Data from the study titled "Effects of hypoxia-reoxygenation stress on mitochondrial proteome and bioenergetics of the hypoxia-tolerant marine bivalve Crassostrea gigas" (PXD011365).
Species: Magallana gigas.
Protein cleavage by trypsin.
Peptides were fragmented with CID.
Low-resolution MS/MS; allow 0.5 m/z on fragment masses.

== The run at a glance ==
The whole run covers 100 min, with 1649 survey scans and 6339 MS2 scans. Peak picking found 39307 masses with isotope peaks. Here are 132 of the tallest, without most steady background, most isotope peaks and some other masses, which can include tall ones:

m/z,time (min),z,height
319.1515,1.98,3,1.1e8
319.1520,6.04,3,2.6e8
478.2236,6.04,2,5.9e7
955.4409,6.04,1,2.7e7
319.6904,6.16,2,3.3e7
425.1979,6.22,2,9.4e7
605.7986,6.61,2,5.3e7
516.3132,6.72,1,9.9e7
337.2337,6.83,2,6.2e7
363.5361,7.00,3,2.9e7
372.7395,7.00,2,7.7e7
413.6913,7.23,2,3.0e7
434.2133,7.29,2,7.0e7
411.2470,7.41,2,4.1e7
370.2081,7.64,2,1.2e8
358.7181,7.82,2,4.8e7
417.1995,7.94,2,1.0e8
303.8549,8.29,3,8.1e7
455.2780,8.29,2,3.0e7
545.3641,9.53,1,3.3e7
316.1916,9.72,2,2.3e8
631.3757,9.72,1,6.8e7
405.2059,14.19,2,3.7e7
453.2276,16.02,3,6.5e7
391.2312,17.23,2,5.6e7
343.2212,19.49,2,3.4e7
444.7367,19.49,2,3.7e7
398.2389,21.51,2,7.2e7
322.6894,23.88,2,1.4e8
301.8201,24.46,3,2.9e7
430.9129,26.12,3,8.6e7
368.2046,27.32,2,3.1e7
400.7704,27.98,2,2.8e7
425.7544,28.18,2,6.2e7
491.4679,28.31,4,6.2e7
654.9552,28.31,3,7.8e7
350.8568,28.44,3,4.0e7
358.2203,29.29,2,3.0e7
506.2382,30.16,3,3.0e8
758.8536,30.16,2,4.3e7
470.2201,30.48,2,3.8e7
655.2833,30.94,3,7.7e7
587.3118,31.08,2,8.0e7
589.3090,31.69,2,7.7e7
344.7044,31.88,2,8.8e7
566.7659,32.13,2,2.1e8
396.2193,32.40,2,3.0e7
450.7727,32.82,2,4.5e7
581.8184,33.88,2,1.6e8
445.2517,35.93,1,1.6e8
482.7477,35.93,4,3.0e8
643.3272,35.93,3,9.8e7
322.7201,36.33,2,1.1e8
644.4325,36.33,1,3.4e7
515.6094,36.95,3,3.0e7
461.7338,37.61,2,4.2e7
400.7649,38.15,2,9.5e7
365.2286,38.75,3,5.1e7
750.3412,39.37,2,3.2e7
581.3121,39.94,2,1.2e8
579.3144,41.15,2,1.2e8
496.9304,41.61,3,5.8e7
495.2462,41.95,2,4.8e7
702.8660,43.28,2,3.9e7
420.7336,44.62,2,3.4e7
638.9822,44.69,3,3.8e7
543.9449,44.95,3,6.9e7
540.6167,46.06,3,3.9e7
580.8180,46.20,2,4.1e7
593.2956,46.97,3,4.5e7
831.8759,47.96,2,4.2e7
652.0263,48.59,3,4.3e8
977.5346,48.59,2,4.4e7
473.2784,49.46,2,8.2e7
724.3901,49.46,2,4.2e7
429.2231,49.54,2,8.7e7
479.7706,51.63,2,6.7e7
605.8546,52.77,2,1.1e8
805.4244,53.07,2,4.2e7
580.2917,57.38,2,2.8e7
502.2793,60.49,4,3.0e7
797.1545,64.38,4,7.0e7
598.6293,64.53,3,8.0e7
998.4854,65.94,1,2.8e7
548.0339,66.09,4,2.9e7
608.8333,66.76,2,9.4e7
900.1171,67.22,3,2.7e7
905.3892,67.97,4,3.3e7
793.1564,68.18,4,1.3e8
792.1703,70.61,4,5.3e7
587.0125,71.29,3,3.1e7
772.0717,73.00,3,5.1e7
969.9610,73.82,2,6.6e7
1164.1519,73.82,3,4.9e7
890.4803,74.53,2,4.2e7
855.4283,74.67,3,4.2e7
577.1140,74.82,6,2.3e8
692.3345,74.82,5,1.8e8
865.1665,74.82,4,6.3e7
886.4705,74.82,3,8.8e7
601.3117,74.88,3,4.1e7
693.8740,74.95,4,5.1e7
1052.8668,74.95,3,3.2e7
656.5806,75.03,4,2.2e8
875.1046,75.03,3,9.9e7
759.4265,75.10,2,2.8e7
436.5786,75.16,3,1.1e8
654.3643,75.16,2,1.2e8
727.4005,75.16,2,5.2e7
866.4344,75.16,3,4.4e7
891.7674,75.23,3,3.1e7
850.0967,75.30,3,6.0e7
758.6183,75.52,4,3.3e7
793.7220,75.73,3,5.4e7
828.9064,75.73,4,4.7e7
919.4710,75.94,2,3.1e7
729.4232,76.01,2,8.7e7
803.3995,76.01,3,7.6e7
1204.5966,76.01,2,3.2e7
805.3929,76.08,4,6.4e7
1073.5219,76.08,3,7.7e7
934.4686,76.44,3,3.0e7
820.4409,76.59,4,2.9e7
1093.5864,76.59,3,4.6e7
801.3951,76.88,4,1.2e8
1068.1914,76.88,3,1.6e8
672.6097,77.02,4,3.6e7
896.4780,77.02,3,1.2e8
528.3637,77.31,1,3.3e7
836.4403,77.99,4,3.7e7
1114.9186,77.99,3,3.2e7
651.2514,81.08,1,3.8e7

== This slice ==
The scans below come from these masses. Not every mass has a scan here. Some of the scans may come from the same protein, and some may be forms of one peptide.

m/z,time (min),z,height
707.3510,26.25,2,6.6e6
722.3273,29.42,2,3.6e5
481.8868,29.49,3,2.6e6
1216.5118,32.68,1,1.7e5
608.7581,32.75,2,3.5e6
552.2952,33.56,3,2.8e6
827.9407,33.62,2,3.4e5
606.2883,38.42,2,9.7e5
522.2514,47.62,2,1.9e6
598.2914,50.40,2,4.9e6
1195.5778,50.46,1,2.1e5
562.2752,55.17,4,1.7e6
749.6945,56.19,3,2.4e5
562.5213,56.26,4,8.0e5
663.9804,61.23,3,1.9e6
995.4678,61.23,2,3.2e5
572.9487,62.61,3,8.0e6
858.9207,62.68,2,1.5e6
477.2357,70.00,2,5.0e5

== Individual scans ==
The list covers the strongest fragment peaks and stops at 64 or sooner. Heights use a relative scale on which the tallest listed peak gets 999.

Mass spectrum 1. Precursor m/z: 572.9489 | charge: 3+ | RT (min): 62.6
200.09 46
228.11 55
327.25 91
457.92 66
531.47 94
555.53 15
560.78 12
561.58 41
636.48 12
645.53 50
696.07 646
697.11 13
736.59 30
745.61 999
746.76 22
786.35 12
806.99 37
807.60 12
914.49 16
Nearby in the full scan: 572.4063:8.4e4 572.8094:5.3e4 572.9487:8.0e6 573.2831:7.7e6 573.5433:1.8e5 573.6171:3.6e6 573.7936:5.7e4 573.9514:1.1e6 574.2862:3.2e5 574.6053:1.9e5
Match: NLVTEVFPDHDFQR (confidence 90%)
What each peak is: y12++ (745.61), y11++ (696.07), y8++ (531.47), b3+ (327.25), y7++ (457.92), b2+ (228.11), y10++ (645.53), a2+ (200.09), y12-H2O++ (736.59), y7+ (914.49)

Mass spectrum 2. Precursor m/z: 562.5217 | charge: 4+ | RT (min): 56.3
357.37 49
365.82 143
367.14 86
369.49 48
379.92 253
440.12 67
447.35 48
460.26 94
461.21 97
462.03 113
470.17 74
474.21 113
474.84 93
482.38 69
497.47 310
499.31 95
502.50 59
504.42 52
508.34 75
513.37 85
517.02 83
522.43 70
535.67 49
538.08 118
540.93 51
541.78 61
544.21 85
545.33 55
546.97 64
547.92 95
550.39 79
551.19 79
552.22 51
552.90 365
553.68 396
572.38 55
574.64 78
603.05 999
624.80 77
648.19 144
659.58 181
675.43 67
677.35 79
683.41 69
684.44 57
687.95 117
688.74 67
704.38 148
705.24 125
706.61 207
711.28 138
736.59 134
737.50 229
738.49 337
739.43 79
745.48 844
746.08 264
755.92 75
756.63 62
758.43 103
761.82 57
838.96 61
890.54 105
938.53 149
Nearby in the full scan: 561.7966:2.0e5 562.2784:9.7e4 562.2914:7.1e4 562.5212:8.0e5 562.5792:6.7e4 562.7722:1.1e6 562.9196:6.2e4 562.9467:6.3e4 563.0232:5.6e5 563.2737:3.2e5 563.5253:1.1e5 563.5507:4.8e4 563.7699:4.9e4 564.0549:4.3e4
Match: AKWDAWN[Deamidated]GLGDISQDDAKQK (confidence 90%)
What each peak is: y11++ (603.05), y14++ (745.48), y14+++ (497.47), b6++ (379.92), y12++ (659.58), y6+ (704.38), y13++ (687.95), y4+ (474.21), b6+ (758.43), y8++ (460.26), y9++ (517.02)

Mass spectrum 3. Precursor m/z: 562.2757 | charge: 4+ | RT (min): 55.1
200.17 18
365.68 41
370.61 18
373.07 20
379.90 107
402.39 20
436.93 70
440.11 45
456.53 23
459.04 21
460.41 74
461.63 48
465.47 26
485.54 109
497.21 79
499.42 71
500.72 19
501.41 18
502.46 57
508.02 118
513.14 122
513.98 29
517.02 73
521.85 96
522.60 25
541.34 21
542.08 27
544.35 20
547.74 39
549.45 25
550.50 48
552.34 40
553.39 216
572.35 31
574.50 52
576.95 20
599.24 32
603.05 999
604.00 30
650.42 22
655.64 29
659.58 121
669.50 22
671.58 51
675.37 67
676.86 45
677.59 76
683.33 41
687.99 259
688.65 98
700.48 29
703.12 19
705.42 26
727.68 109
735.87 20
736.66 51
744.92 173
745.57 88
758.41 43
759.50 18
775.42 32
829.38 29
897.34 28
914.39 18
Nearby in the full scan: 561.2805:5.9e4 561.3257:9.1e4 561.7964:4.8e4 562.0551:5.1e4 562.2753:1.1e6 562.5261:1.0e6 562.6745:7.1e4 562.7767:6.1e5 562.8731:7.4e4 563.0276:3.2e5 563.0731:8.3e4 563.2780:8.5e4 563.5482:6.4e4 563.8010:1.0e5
Relative to scan 2, the neutral mass is about 0.98 Da lighter. The peaks in common include scan 2's b6+, b6++, y11++, y12++ and y13++.
Match: AKWDAWNGLGDISQDDAKQK (confidence 99%)
What each peak is: y11++ (603.05), y13++ (687.99), y14++ (744.92), y12++ (659.58), b6++ (379.90), b9++ (521.85), y10++ (574.50), b6+ (758.41), b2+ (200.17), b6+ iso1 (759.50)

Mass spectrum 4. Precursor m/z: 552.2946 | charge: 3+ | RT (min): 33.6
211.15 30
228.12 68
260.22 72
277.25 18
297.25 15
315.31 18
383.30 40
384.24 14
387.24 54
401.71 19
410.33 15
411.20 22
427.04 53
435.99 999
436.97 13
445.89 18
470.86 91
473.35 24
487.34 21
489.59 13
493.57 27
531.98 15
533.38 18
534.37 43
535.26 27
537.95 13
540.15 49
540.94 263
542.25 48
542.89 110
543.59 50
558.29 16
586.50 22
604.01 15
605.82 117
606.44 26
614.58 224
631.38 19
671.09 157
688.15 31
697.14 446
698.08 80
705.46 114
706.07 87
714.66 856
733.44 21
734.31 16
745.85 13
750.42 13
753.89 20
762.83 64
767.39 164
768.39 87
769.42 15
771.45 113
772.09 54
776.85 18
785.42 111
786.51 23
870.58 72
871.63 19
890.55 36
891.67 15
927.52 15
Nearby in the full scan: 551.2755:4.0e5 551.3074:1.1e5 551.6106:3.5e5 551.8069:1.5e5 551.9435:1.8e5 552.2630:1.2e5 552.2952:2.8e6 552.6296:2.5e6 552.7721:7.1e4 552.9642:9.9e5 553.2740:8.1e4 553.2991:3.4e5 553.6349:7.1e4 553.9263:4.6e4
Match: LNSLQNDPGNDVKLK (confidence 99%)
What each peak is: y8++ (435.99), y13++ (714.66), y11++ (614.58), b7-H2O+ (767.39), y12++ (671.09), y13-H2O++ (705.46), y14++ (771.45), b7+ (785.42), b7-H2O+ iso1 (768.39), y8+ (870.58), y2+ (260.22), b2+ (228.12), y7++ (387.24), b2-NH3+ (211.15), y9++ (493.57), b7+ iso1 (786.51), b4-NH3+ (411.20), y4+ (487.34), y8+ iso1 (871.63)

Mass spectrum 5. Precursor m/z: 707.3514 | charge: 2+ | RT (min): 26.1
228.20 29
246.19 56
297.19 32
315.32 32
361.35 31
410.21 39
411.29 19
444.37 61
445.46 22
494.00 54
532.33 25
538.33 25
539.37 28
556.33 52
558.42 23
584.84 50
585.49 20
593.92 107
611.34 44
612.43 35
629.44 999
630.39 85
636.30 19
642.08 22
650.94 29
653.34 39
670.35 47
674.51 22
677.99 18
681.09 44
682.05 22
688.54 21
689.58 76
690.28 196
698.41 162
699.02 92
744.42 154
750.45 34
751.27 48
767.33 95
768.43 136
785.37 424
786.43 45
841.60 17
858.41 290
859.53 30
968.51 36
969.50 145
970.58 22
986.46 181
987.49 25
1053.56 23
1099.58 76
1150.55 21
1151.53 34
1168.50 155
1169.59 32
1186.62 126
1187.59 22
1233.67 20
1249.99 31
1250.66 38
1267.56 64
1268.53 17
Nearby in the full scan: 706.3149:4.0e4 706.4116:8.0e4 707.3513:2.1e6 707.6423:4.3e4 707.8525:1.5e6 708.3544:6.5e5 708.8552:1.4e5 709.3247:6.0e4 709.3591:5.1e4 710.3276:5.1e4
Against scan 4, the neutral mass is about 241.17 Da lighter. The peaks in common include that scan's b7+. Shifted by that mass, divided by the ion's charge: scan 4's y4+ to 246.19 (y2+ here), y8+ to 629.44 (y6+ here), y13++ to 593.92 (y11++ here), y14++ to 650.94 (y12++ here).
Match: LNSLQNDPGNDVK (confidence 99%)
What each peak is: y6+ (629.44), b7+ (785.37), y8+ (858.41), y9+ (986.46), prec-H2O++ (698.41), b11+ (1168.50), y7+ (744.42), y9-NH3+ (969.50), b7-NH3+ (768.43), y11+ (1186.62), y11++ (593.92), b7-H2O+ (767.33), y6+ iso1 (630.39), y10+ (1099.58), b12+ (1267.56), y2+ (246.19), b5+ (556.33), b6+ (670.35), b7+ iso1 (786.43), y6-H2O+ (611.34), b4-H2O+ (410.21), b6-NH3+ (653.34), b12-NH3+ (1250.66), y9-H2O+ (968.51), b11-NH3+ (1151.53), b3-H2O+ (297.19), y3+ (361.35), y8+ iso1 (859.53), y12++ (650.94), b5-NH3+ (539.37), b5-H2O+ (538.33), y9+ iso1 (987.49), y5+ (532.33), b10+ (1053.56), y9-NH3+ iso1 (970.58), y11+ iso1 (1187.59), b11-H2O+ (1150.55), b12+ iso1 (1268.53)

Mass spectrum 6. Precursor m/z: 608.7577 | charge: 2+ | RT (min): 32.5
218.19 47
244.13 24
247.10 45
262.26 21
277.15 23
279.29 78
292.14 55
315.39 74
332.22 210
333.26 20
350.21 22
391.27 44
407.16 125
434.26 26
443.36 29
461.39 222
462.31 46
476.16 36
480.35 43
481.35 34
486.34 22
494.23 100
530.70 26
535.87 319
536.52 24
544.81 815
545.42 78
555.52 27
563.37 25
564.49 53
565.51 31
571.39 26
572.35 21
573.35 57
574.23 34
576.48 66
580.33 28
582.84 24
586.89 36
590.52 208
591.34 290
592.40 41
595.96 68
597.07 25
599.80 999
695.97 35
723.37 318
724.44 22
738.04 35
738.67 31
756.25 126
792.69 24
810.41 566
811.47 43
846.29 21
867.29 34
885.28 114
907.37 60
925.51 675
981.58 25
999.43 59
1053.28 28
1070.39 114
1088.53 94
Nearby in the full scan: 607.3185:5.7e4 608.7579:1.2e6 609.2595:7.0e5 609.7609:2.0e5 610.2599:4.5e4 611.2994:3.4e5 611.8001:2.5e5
Match: GAYDSDFENAK (confidence 99%)
What each peak is: prec-H2O++ (599.80), y9++ (544.81), y8+ (925.51), y7+ (810.41), y9-H2O++ (535.87), y6+ (723.37), y5-NH3+ (591.34), y4+ (461.39), y3+ (332.22), b7+ (756.25), b4+ (407.16), b10+ (1070.39), b8+ (885.28), b5+ (494.23), y9+ (1088.53), y8-H2O+ (907.37), b9+ (999.43), b3+ (292.14), y2+ (218.19), y4+ iso1 (462.31), y7+ iso1 (811.47), y5-NH3+ iso1 (592.40), b5-H2O+ (476.16), b8-H2O+ (867.29), y4-H2O+ (443.36), y10++ (580.33), y6+ iso1 (724.44)

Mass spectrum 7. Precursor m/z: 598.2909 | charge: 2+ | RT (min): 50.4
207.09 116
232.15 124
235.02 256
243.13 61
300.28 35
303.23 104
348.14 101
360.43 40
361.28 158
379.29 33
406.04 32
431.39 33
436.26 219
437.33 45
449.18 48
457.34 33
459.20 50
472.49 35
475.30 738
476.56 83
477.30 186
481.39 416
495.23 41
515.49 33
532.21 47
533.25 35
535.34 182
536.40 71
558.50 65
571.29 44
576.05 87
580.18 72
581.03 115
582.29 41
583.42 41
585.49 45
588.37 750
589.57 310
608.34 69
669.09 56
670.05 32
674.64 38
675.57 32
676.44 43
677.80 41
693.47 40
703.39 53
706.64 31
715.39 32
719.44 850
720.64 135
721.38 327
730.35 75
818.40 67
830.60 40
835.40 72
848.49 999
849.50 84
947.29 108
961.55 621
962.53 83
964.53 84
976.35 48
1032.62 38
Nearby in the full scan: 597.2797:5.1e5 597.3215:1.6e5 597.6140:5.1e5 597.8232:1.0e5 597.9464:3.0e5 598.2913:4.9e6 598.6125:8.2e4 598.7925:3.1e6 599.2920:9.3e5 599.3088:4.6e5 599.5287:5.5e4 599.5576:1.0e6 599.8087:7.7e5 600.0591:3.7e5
Match: YAIEMLNEGR (confidence 99%)
What each peak is: y7+ (848.49), y6+ (719.44), y5+ (588.37), y4+ (475.30), y8+ (961.55), y8++ (481.39), b6+ (721.38), b2+ (235.02), b4+ (477.30), y3+ (361.28), y6+ iso1 (720.64), y2+ (232.15), a2+ (207.09), b3+ (348.14), b8+ (964.53), y7+ iso1 (849.50), y8+ iso1 (962.53), b7+ (835.40), b5+ (608.34), b7-NH3+ (818.40), b6-H2O+ (703.39), b4-H2O+ (459.20), y5-NH3+ (571.29), a6+ (693.47), y9+ (1032.62), y4-H2O+ (457.34)

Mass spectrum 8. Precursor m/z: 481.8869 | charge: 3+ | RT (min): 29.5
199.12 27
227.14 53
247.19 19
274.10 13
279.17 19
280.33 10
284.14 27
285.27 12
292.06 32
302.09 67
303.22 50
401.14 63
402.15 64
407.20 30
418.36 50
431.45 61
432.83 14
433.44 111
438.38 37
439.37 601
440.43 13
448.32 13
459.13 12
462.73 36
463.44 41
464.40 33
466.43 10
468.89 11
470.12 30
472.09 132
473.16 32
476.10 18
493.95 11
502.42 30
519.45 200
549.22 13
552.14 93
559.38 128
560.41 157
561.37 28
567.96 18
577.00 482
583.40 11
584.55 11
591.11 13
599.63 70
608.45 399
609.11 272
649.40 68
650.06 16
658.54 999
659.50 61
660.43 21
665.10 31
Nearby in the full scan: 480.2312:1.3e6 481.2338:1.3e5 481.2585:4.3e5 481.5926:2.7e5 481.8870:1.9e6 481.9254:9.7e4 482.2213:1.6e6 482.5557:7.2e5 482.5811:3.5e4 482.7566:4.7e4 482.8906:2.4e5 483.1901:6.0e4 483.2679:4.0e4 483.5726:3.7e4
Relative to scan 6, this peptide measures about 227.14 Da heavier. Shared peaks include scan 6's b3+ and b4+. Shifted by that mass, divided by the ion's charge: that scan's y3+ to 559.38 (y5+ here), y9++ to 658.54 (y11++ here).
Match: GAYDSDFENAKAR (confidence 99%)
What each peak is: y11++ (658.54), y11+++ (439.37), y10++ (577.00), b6+ (609.11), y9++ (519.45), y5+ (559.38), y7++ (418.36), b3+ (292.06), b4+ (407.20)

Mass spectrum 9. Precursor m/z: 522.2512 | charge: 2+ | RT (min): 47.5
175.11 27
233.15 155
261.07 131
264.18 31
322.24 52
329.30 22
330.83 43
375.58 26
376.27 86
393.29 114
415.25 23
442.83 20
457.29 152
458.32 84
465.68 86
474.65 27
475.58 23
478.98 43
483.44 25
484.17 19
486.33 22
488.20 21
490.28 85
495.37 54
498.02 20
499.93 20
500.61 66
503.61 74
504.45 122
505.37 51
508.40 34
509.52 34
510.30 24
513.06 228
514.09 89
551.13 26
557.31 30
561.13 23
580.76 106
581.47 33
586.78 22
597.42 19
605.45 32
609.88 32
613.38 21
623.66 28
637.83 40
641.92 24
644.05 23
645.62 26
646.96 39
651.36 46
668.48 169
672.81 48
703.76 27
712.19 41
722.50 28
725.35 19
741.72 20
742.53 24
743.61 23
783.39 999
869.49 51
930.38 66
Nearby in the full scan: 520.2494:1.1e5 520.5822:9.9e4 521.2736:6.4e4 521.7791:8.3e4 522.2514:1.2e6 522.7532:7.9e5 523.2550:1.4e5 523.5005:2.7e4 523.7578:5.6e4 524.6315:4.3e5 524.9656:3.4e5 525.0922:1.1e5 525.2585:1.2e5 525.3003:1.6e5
Match: IFDFQAM[Oxidation]R (confidence 99%)
What each peak is: y6+ (783.39), y5+ (668.48), a2+ (233.15), y4++ or b2+ (261.07), y3+ (393.29), b3+ (376.27), y7++ (465.68), a4+ (495.37), y2+ (322.24), b7+ (869.49), b6+ (722.50), y1+ (175.11)

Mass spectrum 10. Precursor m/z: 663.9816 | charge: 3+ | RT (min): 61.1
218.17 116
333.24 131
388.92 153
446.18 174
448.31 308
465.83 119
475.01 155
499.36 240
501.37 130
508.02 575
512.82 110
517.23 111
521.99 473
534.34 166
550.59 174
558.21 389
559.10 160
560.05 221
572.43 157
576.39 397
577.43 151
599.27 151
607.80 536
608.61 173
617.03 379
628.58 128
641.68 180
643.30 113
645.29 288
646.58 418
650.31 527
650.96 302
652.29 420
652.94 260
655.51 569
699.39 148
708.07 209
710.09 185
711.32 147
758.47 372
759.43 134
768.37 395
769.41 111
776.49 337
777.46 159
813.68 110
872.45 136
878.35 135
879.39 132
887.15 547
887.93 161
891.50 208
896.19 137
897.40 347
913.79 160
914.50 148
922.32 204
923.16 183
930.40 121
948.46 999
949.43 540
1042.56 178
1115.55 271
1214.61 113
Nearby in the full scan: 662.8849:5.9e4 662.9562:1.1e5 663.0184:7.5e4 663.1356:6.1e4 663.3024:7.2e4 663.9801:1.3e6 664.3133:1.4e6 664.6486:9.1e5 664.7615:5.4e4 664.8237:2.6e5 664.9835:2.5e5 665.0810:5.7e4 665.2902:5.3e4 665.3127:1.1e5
Compared with scan 3, this peptide measures about 256.15 Da lighter. The peaks in common include scan 3's b6+ and b9++. Shifted by that mass, divided by the ion's charge: that scan's y11++ to 475.01 (y9++ here), y13++ to 560.05 (y11++ here), y14++ to 617.03 (y12++ here).
Match: AKWDAWNGLGDISQDDAK (confidence 99%)
What each peak is: y9+ (948.46), b12-H2O++ (655.51), b16++ (887.15), y9+ iso1 (949.43), b11++ (607.80), b9++ (521.99), y5+ (576.39), y12++ (617.03), b6+ (758.47), y7+ (776.49), y4+ (448.31), y11++ (560.05), b13++ (708.07), y8+ (891.50), y13++ (710.09), b9+ (1042.56), b10++ (550.59), y7+ iso1 (777.46), b5+ (572.43), y9++ (475.01), y7++ (388.92), y5+ iso1 (577.43), y16++ (896.19), b7+ (872.45), y3+ (333.24), b4+ (501.37), y2+ (218.17), b11+ (1214.61), b9-H2O++ (512.82)

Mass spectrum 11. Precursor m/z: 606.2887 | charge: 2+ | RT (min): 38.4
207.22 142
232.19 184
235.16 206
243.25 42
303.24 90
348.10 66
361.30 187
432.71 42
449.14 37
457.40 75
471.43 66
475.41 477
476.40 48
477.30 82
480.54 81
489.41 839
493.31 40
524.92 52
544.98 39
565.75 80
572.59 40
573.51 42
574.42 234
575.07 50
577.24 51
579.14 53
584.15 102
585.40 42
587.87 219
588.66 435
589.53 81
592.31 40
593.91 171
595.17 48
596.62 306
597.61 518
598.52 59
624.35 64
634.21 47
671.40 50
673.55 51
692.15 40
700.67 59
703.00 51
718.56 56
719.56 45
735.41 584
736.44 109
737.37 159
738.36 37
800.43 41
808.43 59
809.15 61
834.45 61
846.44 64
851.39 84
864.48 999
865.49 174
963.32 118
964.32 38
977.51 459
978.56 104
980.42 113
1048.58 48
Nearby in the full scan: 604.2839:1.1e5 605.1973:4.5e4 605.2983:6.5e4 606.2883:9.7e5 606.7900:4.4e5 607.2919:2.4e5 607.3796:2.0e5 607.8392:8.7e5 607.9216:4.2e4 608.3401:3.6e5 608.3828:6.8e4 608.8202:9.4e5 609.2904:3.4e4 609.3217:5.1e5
Against scan 7, the neutral mass is about 16.00 Da heavier. The peaks in common include scan 7's b2+, b3+, b4+, y2+, y3+ and y4+. Moved by the same mass: that scan's b5+ to 624.35, b6+ to 737.37, b7+ to 851.39, b8+ to 980.42, y6+ to 735.41.
Match: YAIEM[Oxidation]LNEGR (confidence 99%)
What each peak is: y7+ (864.48), y8++ (489.41), y6+ (735.41), prec-H2O++ (597.61), y4+ (475.41), y8+ (977.51), b2+ (235.16), y3+ (361.30), y2+ (232.19), y7+ iso1 (865.49), b6+ (737.37), a2+ (207.22), b8+ (980.42), y6+ iso1 (736.44), y8+ iso1 (978.56), b7+ (851.39), b4+ (477.30), b3+ (348.10), b5+ (624.35), y7-H2O+ (846.44), b7-NH3+ (834.45), y9++ (524.92), y9+ (1048.58), y4+ iso1 (476.40), y7++ (432.71), b6+ iso1 (738.36)

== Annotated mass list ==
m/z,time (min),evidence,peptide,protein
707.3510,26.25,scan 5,LNSLQNDPGNDVK,ACB domain-containing protein (A0A8W8JWQ8)
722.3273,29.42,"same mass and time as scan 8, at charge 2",GAYDSDFENAKAR,ACB domain-containing protein (A0A8W8JWQ8)
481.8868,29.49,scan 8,GAYDSDFENAKAR,ACB domain-containing protein (A0A8W8JWQ8)
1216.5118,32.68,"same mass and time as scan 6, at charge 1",GAYDSDFENAK,ACB domain-containing protein (A0A8W8JWQ8)
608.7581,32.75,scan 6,GAYDSDFENAK,ACB domain-containing protein (A0A8W8JWQ8)
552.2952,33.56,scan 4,LNSLQNDPGNDVKLK,ACB domain-containing protein (A0A8W8JWQ8)
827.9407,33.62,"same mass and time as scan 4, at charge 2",LNSLQNDPGNDVKLK,ACB domain-containing protein (A0A8W8JWQ8)
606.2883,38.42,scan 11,YAIEM[Oxidation]LNEGR,"Short/branched chain specific acyl-CoA dehydrogenase, mitochondrial (A0A8W8ING9)"
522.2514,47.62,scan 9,IFDFQAM[Oxidation]R,"Short/branched chain specific acyl-CoA dehydrogenase, mitochondrial (A0A8W8ING9)"
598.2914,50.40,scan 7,YAIEMLNEGR,"Short/branched chain specific acyl-CoA dehydrogenase, mitochondrial (A0A8W8ING9)"
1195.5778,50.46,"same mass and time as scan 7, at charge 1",YAIEMLNEGR,"Short/branched chain specific acyl-CoA dehydrogenase, mitochondrial (A0A8W8ING9)"
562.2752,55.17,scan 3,AKWDAWNGLGDISQDDAKQK,ACB domain-containing protein (A0A8W8JWQ8)
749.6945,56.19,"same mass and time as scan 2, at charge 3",AKWDAWN[Deamidated]GLGDISQDDAKQK,ACB domain-containing protein (A0A8W8JWQ8)
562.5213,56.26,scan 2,AKWDAWN[Deamidated]GLGDISQDDAKQK,ACB domain-containing protein (A0A8W8JWQ8)
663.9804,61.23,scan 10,AKWDAWNGLGDISQDDAK,ACB domain-containing protein (A0A8W8JWQ8)
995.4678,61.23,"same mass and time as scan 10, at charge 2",AKWDAWNGLGDISQDDAK,ACB domain-containing protein (A0A8W8JWQ8)
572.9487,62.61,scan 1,NLVTEVFPDHDFQR,a variant or close relative of ACB domain-containing protein (A0A8W8JWQ8)
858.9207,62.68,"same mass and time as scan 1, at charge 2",NLVTEVFPDHDFQR,a variant or close relative of ACB domain-containing protein (A0A8W8JWQ8)
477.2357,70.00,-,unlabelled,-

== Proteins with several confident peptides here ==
- Scans 1, 2, 3, 4, 5, 6, 8 and 10: 7 peptides of ACB domain-containing protein (A0A8W8JWQ8, Magallana gigas) or of its close relatives.
- Scans 7, 9 and 11: 2 peptides of Short/branched chain specific acyl-CoA dehydrogenase, mitochondrial (A0A8W8ING9, Magallana gigas). These scans cover residues 291-300 and 332-339 of its 442 residues.